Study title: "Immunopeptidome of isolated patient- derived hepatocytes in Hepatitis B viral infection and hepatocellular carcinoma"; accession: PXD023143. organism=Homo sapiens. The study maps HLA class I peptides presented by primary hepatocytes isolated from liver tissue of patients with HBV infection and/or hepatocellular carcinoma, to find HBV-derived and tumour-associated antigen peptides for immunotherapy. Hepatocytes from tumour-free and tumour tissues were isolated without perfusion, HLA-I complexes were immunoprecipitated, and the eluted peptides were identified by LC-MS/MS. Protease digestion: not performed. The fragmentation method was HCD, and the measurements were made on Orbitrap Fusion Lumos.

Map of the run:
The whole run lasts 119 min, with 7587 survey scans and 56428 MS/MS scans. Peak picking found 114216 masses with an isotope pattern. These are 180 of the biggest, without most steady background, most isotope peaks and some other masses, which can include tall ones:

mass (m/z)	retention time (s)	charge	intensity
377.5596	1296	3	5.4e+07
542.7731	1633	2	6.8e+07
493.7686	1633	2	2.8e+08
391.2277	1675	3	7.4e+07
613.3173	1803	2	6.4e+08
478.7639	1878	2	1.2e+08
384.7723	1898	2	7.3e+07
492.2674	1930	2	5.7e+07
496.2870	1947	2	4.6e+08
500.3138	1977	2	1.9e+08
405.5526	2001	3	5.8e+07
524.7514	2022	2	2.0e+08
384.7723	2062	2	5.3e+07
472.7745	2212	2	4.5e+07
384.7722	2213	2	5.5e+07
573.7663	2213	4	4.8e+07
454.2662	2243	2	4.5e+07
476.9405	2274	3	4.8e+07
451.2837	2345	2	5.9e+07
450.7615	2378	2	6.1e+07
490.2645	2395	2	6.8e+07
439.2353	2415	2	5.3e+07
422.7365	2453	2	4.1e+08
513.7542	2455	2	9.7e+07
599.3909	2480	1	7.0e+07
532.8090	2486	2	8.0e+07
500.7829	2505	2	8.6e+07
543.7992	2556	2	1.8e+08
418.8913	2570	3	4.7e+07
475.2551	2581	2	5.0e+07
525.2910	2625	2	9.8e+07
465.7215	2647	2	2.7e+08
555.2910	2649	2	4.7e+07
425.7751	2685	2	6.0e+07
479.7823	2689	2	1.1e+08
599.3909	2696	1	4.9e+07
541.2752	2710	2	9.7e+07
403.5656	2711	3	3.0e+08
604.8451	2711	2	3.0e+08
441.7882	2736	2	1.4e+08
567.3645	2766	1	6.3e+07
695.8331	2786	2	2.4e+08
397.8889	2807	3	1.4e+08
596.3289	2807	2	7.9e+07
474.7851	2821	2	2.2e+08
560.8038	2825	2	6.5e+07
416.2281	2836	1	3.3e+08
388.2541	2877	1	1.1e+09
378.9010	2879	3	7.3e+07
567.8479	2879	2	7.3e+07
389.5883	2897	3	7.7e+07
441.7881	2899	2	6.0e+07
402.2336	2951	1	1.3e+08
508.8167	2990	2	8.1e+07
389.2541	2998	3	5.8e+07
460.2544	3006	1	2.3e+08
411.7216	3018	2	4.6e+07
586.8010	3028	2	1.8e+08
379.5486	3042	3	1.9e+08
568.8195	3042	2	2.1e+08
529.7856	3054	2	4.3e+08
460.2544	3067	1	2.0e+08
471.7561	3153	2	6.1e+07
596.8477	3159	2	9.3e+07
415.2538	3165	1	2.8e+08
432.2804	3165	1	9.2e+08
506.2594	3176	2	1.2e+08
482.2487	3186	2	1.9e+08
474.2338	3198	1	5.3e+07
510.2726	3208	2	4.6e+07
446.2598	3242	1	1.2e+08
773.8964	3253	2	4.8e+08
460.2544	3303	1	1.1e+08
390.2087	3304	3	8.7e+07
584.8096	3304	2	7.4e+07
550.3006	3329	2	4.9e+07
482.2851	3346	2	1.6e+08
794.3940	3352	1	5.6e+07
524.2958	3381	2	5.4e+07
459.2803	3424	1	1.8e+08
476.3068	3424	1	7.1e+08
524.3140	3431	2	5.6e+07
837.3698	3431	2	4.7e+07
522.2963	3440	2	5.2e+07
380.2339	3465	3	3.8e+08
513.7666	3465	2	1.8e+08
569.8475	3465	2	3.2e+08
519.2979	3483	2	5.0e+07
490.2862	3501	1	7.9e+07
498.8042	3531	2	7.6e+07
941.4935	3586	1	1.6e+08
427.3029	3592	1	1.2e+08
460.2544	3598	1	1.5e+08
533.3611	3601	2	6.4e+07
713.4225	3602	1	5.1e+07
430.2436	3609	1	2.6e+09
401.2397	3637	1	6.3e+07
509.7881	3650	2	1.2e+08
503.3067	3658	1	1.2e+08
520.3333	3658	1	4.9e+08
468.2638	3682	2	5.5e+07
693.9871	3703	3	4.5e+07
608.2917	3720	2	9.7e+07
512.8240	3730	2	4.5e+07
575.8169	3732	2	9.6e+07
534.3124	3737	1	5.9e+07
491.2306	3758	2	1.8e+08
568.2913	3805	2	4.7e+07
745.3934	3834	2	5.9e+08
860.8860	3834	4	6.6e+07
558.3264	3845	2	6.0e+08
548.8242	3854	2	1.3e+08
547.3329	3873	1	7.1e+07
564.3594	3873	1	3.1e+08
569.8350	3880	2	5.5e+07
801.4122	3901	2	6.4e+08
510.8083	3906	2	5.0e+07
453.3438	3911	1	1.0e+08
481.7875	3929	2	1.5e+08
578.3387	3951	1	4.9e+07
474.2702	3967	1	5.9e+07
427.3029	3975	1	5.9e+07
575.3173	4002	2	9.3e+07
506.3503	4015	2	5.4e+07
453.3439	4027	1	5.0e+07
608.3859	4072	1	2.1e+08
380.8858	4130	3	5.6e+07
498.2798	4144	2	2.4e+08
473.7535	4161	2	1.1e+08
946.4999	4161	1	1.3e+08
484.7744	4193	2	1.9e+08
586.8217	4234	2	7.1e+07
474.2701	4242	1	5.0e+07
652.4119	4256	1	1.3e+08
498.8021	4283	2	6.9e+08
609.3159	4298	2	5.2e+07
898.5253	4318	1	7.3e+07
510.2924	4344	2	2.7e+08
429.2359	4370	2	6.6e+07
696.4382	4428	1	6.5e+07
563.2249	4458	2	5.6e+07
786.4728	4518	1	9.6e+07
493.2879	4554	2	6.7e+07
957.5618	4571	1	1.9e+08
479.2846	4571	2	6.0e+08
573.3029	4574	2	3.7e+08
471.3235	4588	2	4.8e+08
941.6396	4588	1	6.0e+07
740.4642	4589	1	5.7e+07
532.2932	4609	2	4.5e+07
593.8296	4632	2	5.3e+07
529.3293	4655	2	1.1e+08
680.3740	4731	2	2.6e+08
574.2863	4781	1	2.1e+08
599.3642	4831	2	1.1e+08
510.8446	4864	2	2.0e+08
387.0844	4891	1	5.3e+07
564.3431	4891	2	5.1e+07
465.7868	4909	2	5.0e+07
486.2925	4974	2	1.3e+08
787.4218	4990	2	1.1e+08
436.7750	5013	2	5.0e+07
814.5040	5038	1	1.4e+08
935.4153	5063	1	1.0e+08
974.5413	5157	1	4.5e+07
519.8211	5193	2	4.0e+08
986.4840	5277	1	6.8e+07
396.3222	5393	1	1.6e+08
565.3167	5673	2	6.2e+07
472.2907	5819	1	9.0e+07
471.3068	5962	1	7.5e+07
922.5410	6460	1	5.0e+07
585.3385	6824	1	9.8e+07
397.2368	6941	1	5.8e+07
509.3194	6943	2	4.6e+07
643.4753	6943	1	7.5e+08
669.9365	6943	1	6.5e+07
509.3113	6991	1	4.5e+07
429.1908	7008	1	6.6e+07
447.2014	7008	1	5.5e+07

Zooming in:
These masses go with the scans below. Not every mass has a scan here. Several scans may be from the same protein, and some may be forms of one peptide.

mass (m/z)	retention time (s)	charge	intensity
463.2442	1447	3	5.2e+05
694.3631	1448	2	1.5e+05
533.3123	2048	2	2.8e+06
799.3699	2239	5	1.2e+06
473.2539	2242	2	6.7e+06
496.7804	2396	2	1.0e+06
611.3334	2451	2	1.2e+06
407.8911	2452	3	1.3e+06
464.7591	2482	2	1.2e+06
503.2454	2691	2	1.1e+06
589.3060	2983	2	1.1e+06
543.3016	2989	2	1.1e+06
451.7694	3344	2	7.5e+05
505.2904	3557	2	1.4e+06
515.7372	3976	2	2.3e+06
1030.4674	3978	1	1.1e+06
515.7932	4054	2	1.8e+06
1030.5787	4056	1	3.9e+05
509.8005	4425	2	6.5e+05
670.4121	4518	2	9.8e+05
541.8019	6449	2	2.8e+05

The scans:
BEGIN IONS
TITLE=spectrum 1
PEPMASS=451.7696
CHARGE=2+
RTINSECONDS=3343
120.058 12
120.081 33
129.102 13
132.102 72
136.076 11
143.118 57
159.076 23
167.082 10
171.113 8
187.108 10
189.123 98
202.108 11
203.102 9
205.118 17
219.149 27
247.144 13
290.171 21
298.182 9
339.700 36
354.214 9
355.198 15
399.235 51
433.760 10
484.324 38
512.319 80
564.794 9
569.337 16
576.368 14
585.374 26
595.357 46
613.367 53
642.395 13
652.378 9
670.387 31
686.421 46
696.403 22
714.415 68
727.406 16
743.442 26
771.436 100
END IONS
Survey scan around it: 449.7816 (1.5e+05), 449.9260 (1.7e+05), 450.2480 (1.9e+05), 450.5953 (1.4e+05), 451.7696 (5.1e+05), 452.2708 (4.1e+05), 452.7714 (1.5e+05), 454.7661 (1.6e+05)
Rank 1: RELITTGL (0.99)
Protein: Reelin (RELN, P78509)
Peak identities:
- 132.102: y(1)+
- 159.076: int TG
- 171.113: y(2)-H2O+
- 189.123: y(2)+
- 203.102: int TT
- 290.171: y(3)+
- 298.182: b(5)-H2O++
- 399.235: b(3)+
- 484.324: a(4)+
- 512.319: b(4)+
- 585.374: a(5)+
- 595.357: b(5)-H2O+
- 613.367: b(5)+
- 686.421: a(6)+
- 696.403: b(6)-H2O+
- 714.415: b(6)+
- 743.442: a(7)+
- 771.436: b(7)+

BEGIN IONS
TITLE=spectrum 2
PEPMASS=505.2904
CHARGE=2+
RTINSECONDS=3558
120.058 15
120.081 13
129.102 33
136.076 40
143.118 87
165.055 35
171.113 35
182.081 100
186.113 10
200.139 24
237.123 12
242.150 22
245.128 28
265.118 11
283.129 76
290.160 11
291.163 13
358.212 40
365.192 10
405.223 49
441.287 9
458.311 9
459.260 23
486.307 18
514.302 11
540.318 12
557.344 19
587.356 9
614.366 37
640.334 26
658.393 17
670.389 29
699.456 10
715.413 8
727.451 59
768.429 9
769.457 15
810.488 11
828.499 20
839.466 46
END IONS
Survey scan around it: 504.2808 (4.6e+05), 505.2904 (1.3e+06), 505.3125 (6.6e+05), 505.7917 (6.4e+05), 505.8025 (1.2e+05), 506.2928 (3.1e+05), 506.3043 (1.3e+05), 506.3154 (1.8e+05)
Rank 1: AVAKPFITY (0.99)
Protein: Lysine--tRNA ligase (KARS1, Q15046)
Peak identities:
- 120.081: F immonium
- 136.076: Y immonium
- 143.118: a(2)+
- 171.113: b(2)+
- 182.081: y(1)+
- 200.139: int AK
- 242.150: b(3)+
- 245.128: int PF
- 265.118: y(2)-H2O+
- 283.129: y(2)+
- 358.212: int PFI
- 459.260: int PFIT
- 486.307: int KPFI
- 614.366: b(6)+
- 640.334: y(5)+
- 699.456: a(7)+
- 727.451: b(7)+
- 768.429: y(6)+
- 810.488: b(8)-H2O+
- 828.499: b(8)+
- 839.466: y(7)+

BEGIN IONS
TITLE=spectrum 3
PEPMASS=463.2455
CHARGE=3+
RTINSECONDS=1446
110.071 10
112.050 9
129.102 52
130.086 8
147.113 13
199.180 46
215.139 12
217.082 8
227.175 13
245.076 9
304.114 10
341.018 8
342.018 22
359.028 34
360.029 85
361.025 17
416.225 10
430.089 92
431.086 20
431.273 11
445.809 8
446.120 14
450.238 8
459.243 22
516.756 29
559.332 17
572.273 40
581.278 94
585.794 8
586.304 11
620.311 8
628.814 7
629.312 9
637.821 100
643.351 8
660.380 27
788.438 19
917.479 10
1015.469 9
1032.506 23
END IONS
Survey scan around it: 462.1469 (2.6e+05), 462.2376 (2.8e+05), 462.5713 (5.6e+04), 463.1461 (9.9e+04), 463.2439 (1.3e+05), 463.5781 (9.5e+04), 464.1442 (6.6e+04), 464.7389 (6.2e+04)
Rank 1: ILEDEQTQRQK (0.99)
Protein: Ribosome-binding protein 1 (RRBP1, Q9P2E9)
Peak identities:
- 129.102: y(1)-H2O+
- 130.086: y(1)-NH3+
- 147.113: y(1)+
- 199.180: a(2)+
- 217.082: int ED-CO
- 227.175: b(2)+
- 245.076: int ED
- 431.273: y(3)+
- 450.238: y(7)-H2O++
- 459.243: y(7)++
- 516.756: y(8)++
- 559.332: y(4)+
- 572.273: y(9)-H2O++
- 581.278: y(9)++
- 628.814: y(10)-H2O++
- 629.312: y(10)-NH3++
- 637.821: y(10)++
- 643.351: y(5)-NH3+
- 660.380: y(5)+
- 788.438: y(6)+
- 917.479: y(7)+
- 1032.506: y(8)+

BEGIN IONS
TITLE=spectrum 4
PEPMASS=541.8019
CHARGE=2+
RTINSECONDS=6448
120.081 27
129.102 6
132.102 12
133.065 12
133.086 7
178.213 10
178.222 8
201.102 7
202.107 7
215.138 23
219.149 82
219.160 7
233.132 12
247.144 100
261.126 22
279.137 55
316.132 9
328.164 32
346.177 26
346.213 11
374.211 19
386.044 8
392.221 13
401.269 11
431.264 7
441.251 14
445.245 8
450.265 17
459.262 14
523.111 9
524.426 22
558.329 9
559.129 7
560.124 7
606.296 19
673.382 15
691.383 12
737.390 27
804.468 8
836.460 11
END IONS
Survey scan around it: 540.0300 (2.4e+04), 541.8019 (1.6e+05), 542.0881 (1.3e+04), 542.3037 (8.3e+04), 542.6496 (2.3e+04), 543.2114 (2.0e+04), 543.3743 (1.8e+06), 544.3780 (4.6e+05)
Rank 1: FVVPFTIM[Oxidation]L (0.99)
Protein: Apelin receptor (APLNR, P35414)
Peak identities:
- 120.081: F immonium
- 132.102: y(1)+
- 215.138: y(2)-CH4SO+
- 219.149: a(2)+
- 247.144: b(2)+
- 261.126: y(2)-H2O+
- 279.137: y(2)+
- 328.164: int PFT-H2O
- 346.177: int PFT
- 346.213: b(3)+
- 374.211: y(3)-H2O+
- 392.221: y(3)+
- 445.245: int VPFT
- 459.262: int PFTI
- 606.296: int PFTIM[Oxidation]
- 691.383: b(6)+
- 737.390: y(6)+
- 804.468: b(7)+
- 836.460: y(7)+

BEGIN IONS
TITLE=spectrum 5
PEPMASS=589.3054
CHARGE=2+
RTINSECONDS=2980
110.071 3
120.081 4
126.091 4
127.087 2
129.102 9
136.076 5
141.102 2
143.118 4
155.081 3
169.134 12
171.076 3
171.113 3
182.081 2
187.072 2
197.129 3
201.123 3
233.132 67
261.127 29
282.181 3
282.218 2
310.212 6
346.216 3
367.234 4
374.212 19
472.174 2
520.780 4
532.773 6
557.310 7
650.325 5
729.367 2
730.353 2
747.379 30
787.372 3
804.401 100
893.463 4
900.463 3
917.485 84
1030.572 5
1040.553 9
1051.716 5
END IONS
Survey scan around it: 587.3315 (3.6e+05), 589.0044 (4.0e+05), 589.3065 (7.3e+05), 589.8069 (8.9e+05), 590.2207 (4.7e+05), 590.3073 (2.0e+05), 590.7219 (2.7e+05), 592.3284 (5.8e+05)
Rank 1: M[Oxidation]IIGPPRTNY (0.99)
Protein: Ubiquitin-conjugating enzyme E2 variant 2 (UBE2V2, Q15819)
Peak identities:
- 127.087: int GP-CO
- 136.076: Y immonium
- 143.118: int IG-CO
- 155.081: int GP
- 171.113: int IG
- 182.081: y(1)+
- 197.129: b(2)-CH4SO+
- 233.132: a(2)+
- 261.127: b(2)+
- 310.212: b(3)-CH4SO+
- 346.216: a(3)+
- 367.234: b(4)-CH4SO+
- 374.212: b(3)+
- 557.310: precursor-CH4SO++
- 650.325: y(5)+
- 729.367: y(6)-H2O+
- 730.353: y(6)-NH3+
- 747.379: y(6)+
- 787.372: y(7)-NH3+
- 804.401: y(7)+
- 900.463: y(8)-NH3+
- 917.485: y(8)+
- 1030.572: y(9)+

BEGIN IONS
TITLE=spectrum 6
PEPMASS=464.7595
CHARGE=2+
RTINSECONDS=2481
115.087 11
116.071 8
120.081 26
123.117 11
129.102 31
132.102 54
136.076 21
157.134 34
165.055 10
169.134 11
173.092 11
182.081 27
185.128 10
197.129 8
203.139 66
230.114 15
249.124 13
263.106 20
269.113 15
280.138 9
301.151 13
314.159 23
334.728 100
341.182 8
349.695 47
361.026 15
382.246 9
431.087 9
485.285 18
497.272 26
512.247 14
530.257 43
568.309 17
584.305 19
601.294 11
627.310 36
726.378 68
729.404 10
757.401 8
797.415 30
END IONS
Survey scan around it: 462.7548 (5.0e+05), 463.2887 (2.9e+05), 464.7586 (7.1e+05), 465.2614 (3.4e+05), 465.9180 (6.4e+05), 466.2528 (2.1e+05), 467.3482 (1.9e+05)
Rank 1: TQKGDPVAI (0.99)
Protein: Ribosome-binding protein 1 (RRBP1, Q9P2E9)
Peak identities:
- 132.102: y(1)+
- 185.128: y(2)-H2O+
- 203.139: y(2)+
- 230.114: b(2)+
- 301.151: int KGD
- 314.159: b(6)++
- 341.182: b(3)-NH3+
- 512.247: b(5)-H2O+
- 530.257: b(5)+
- 627.310: b(6)+
- 726.378: b(7)+
- 797.415: b(8)+

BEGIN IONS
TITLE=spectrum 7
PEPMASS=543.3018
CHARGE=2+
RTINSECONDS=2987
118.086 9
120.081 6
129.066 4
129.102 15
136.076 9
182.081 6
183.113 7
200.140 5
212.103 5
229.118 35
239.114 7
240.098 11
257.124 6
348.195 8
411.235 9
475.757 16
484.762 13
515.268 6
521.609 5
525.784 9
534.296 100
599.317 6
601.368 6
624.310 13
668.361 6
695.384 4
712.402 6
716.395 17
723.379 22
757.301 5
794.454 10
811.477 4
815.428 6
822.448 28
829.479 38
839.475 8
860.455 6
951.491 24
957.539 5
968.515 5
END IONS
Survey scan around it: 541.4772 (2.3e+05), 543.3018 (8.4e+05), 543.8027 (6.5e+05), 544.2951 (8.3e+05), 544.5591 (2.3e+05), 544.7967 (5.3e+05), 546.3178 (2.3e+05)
Rank 1: QQIDRVVEV (0.99)
Protein: Threonylcarbamoyladenosine tRNA methylthiotransferase (CDKAL1, Q5VV42)
Peak identities:
- 118.086: y(1)+
- 229.118: y(2)-H2O+
- 239.114: b(2)-H2O+
- 240.098: b(2)-NH3+
- 257.124: b(2)+
- 411.235: b(7)-H2O++
- 475.757: b(8)-H2O++
- 484.762: b(8)++
- 534.296: precursor-H2O++
- 601.368: y(5)+
- 624.310: b(5)-NH3+
- 716.395: y(6)+
- 723.379: b(6)-NH3+
- 811.477: a(7)+
- 822.448: b(7)-NH3+
- 829.479: y(7)+
- 839.475: b(7)+
- 951.491: b(8)-NH3+
- 957.539: y(8)+
- 968.515: b(8)+

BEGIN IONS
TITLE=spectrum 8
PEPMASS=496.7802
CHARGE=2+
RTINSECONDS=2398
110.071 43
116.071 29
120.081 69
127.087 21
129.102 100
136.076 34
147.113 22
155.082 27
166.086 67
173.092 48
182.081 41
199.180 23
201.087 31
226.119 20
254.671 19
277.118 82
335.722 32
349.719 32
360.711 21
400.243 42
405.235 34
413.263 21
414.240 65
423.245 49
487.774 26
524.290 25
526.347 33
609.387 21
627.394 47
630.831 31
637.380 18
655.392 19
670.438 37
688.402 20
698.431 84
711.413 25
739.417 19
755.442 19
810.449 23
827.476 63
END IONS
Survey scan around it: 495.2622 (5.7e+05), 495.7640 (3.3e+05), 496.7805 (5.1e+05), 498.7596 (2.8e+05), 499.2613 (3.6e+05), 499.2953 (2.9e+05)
Rank 1: RQKLTAEF (0.99)
Protein: Ribosome-binding protein 1 (RRBP1, Q9P2E9)
Peak identities:
- 120.081: F immonium
- 155.082: int TA-H2O
- 166.086: y(1)+
- 173.092: int TA
- 201.087: int AE
- 254.671: b(4)-H2O++
- 277.118: y(2)-H2O+
- 349.719: b(6)++
- 405.235: b(7)-H2O++
- 413.263: b(3)+
- 414.240: b(7)++
- 487.774: precursor-H2O++
- 526.347: b(4)+
- 609.387: b(5)-H2O+
- 627.394: b(5)+
- 670.438: a(6)+
- 698.431: b(6)+
- 810.449: b(7)-NH3+
- 827.476: b(7)+

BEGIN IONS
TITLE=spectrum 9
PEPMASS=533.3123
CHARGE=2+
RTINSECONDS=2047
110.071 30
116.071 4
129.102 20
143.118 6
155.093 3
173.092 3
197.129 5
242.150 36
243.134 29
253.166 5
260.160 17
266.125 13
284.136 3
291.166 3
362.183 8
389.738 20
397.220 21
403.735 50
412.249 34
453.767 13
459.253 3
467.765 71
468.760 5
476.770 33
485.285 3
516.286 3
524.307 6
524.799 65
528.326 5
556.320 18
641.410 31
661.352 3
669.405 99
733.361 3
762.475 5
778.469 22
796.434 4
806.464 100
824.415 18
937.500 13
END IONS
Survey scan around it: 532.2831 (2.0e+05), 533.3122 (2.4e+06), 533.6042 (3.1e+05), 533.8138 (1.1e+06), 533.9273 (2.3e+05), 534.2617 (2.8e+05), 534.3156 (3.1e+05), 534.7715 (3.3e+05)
Rank 1: IRSQAIHQL (0.99)
Protein: Lysine--tRNA ligase (KARS1, Q15046)
Peak identities:
- 110.071: H immonium
- 242.150: y(2)-H2O+
- 243.134: y(2)-NH3+
- 253.166: b(2)-NH3+
- 260.160: y(2)+
- 266.125: int HQ
- 397.220: y(3)+
- 403.735: b(7)++
- 459.253: b(8)-NH3++
- 467.765: b(8)++
- 476.770: y(8)++
- 485.285: b(4)+
- 524.307: precursor-H2O++
- 524.799: precursor-NH3++
- 528.326: a(5)+
- 556.320: b(5)+
- 641.410: a(6)+
- 669.405: b(6)+
- 778.469: a(7)+
- 796.434: y(7)+
- 806.464: b(7)+
Another precursor seems to contribute: KLYEQLSGK (2+), giving y(3)+ 291.166, y(6)+ 661.352, y(7)+ 824.415, y(8)+ 937.500

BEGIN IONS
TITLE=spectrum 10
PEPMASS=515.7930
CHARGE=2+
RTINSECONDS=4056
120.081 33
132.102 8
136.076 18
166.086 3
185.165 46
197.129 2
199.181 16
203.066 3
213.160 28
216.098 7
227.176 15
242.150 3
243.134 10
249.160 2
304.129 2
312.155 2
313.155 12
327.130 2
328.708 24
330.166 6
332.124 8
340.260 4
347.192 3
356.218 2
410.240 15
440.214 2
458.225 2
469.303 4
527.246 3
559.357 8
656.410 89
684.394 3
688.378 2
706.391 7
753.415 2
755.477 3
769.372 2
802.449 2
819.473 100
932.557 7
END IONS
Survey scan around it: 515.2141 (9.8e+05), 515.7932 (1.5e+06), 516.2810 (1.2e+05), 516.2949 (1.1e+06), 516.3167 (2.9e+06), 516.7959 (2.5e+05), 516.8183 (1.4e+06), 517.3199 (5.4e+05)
Rank 1: LLLESQSQL (0.90)
Protein: Ribosome-binding protein 1 (RRBP1, Q9P2E9)
Peak identities:
- 132.102: y(1)+
- 199.181: a(2)+
- 227.176: b(2)+
- 242.150: y(2)-H2O+
- 243.134: y(2)-NH3+
- 330.166: y(3)-NH3+
- 340.260: b(3)+
- 347.192: y(3)+
- 458.225: y(4)-NH3+
- 469.303: b(4)+
- 684.394: b(6)+
- 753.415: b(7)-H2O+
Another precursor seems to contribute: VIYPARISL (2+), giving b(2)+ 213.160, y(5)+ 559.357, y(6)+ 656.410, y(7)+ 819.473, y(8)+ 932.557

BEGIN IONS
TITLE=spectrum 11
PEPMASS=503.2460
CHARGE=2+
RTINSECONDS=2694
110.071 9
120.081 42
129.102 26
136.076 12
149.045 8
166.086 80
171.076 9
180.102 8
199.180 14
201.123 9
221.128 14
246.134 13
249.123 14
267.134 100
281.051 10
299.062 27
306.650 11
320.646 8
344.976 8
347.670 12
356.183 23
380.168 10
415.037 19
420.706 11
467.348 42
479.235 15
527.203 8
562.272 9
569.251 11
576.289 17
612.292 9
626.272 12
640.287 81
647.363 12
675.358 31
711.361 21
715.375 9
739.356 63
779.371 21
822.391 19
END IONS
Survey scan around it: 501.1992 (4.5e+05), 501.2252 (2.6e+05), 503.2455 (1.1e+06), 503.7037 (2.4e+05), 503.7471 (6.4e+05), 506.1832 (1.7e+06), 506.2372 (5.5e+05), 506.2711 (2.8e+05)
Rank 1: IM[Oxidation]HGNAVTF (0.99)
Protein: Reelin (RELN, P78509)
Peak identities:
- 110.071: H immonium
- 120.081: F immonium
- 166.086: y(1)+
- 201.123: int VT
- 249.123: y(2)-H2O+
- 267.134: y(2)+
- 320.646: b(6)++
- 380.168: int HGNA
- 420.706: b(8)++
- 569.251: b(5)+
- 576.289: b(6)-CH4SO+
- 612.292: a(6)+
- 640.287: b(6)+
- 675.358: b(7)-CH4SO+
- 711.361: a(7)+
- 739.356: b(7)+
- 822.391: b(8)-H2O+

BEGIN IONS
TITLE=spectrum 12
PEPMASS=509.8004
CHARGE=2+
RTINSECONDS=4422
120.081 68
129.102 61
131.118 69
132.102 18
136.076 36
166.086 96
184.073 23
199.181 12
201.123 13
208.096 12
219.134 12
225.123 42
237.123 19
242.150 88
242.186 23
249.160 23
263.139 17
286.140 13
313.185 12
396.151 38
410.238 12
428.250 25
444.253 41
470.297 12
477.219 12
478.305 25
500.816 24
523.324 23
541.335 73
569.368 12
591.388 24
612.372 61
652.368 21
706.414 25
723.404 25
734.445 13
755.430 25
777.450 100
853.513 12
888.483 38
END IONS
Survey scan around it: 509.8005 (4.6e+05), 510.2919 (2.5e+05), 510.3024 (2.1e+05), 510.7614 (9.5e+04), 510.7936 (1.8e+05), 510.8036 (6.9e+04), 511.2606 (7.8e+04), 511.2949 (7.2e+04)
Rank 1: LQADLKLAF (0.99)
Protein: Unconventional myosin-XVIIIa (MYO18A, Q92614)
Peak identities:
- 120.081: F immonium
- 166.086: y(1)+
- 225.123: b(2)-NH3+
- 237.123: y(2)+
- 242.150: b(2)+
- 242.186: int LK
- 313.185: b(3)+
- 428.250: int ADLK
- 444.253: y(8)-H2O++
- 470.297: int DLKL
- 478.305: y(4)+
- 591.388: y(5)+
- 652.368: b(6)-NH3+
- 706.414: y(6)+
- 777.450: y(7)+
- 853.513: b(8)+
- 888.483: y(8)-NH3+

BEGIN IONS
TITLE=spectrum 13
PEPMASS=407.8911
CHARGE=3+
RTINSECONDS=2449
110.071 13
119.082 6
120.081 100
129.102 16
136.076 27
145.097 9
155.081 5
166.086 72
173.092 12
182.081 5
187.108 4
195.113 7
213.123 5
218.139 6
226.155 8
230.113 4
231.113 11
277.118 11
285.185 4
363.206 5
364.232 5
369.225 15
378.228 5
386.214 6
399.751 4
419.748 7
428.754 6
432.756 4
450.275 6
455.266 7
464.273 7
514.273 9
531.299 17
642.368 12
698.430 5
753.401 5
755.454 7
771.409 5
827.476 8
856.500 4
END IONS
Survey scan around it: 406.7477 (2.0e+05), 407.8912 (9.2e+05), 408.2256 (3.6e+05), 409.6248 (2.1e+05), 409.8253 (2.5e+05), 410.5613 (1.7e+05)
Against scan 8, the neutral mass is about 229.11 Da heavier. Shared peaks include that scan's y(1)+. Shifted by that mass, divided by the ion's charge: that scan's b(3)+ to 642.368 (b(5)+ here), b(4)+ to 755.454 (b(6)+ here), b(5)+ to 856.500 (b(7)+ here), b(6)++ to 464.273 (b(8)++ here).
Rank 1: TQRQKLTAEF (0.99)
Protein: Ribosome-binding protein 1 (RRBP1, Q9P2E9)
Peak identities:
- 120.081: F immonium
- 145.097: int TA-CO
- 155.081: int TA-H2O
- 166.086: y(1)+
- 173.092: int TA
- 230.113: b(2)+
- 277.118: y(2)-H2O+
- 369.225: b(6)-H2O++
- 378.228: b(6)++
- 386.214: b(3)+
- 419.748: b(7)-H2O++
- 428.754: b(7)++
- 455.266: b(8)-H2O++
- 464.273: b(8)++
- 514.273: b(4)+
- 642.368: b(5)+
- 755.454: b(6)+
- 856.500: b(7)+

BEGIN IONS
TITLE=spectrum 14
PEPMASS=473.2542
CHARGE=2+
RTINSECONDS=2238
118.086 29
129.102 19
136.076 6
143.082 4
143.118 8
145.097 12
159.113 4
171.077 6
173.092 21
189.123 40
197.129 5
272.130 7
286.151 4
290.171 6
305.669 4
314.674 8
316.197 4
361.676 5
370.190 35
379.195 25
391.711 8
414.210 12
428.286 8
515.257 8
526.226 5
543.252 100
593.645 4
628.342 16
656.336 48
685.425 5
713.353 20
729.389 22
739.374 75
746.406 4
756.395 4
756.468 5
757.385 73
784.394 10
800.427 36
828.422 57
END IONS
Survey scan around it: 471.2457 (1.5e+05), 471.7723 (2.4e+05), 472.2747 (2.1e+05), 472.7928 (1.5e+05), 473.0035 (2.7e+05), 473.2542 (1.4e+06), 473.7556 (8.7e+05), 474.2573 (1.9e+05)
Rank 1: REQEITAV (0.99)
Protein: Ribosome-binding protein 1 (RRBP1, Q9P2E9)
Peak identities:
- 118.086: y(1)+
- 145.097: int TA-CO
- 173.092: int TA
- 189.123: y(2)+
- 272.130: b(4)++
- 286.151: b(2)+
- 290.171: y(3)+
- 370.190: b(6)-H2O++
- 379.195: b(6)++
- 414.210: b(3)+
- 515.257: a(4)+
- 526.226: b(4)-NH3+
- 543.252: b(4)+
- 628.342: a(5)+
- 656.336: b(5)+
- 729.389: a(6)+
- 739.374: b(6)-H2O+
- 757.385: b(6)+
- 800.427: a(7)+
- 828.422: b(7)+

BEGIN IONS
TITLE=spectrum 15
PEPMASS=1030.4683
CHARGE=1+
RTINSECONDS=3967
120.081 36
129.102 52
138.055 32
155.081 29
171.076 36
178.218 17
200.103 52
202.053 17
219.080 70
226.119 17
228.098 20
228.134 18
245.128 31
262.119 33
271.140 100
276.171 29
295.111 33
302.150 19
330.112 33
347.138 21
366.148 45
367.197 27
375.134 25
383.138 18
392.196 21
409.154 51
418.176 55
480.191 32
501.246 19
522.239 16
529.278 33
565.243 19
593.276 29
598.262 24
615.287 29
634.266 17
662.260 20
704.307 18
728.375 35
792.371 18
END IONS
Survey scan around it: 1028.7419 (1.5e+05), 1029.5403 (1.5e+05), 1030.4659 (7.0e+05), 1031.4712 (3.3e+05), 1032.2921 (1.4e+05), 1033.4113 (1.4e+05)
Rank 1: AQAM[Oxidation]FNLGY (0.99)
Protein: Protein sel-1 homolog 1 (SEL1L, Q9UBV2)
Peak identities:
- 120.081: F immonium
- 200.103: b(2)+
- 271.140: b(3)+
- 347.138: int QAM[Oxidation]
- 366.148: int AM[Oxidation]F
- 409.154: int M[Oxidation]FN
- 418.176: b(4)+
- 480.191: int AM[Oxidation]FN
- 501.246: b(5)-CH4SO+
- 522.239: int M[Oxidation]FNL
- 565.243: b(5)+
- 615.287: b(6)-CH4SO+
- 662.260: b(6)-NH3+
- 728.375: b(7)-CH4SO+
- 792.371: b(7)+

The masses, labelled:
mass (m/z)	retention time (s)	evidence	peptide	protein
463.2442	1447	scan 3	ILEDEQTQRQK	RRBP1
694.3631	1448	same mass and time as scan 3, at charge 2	ILEDEQTQRQK	RRBP1
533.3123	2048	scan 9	IRSQAIHQL	KARS1
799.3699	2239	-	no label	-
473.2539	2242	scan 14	REQEITAV	RRBP1
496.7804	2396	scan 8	RQKLTAEF	RRBP1
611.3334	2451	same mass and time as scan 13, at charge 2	TQRQKLTAEF	RRBP1
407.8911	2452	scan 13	TQRQKLTAEF	RRBP1
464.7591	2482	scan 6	TQKGDPVAI	RRBP1
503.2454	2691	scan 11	IM[Oxidation]HGNAVTF	RELN
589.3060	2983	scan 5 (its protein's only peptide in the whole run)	M[Oxidation]IIGPPRTNY	UBE2V2 (rests on one peptide)
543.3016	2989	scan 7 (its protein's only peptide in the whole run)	QQIDRVVEV	CDKAL1 (rests on one peptide)
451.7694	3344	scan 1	RELITTGL	RELN
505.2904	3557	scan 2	AVAKPFITY	KARS1
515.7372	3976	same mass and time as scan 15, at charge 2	AQAM[Oxidation]FNLGY	SEL1L
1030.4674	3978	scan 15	AQAM[Oxidation]FNLGY	SEL1L
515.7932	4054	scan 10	LLLESQSQL	RRBP1
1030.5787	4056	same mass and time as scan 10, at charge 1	LLLESQSQL	RRBP1
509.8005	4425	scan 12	LQADLKLAF	MYO18A
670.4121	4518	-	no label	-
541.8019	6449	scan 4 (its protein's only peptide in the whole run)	FVVPFTIM[Oxidation]L	APLNR (rests on one peptide)

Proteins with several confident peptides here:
- Scans 1 and 11: 2 peptides of Reelin (RELN, P78509). These scans cover residues 234-242 and 249-256 of its 3460 residues.
- Scans 2 and 9: 2 peptides of Lysine--tRNA ligase (KARS1, Q15046). These scans cover residues 79-87 and 278-286 of its 597 residues.
- Scans 3, 6, 8, 10, 13 and 14: 6 peptides of Ribosome-binding protein 1 (RRBP1, Q9P2E9). These scans cover residues 689-697, 751-758, 1229-1237 and 1300-1315 of its 1410 residues.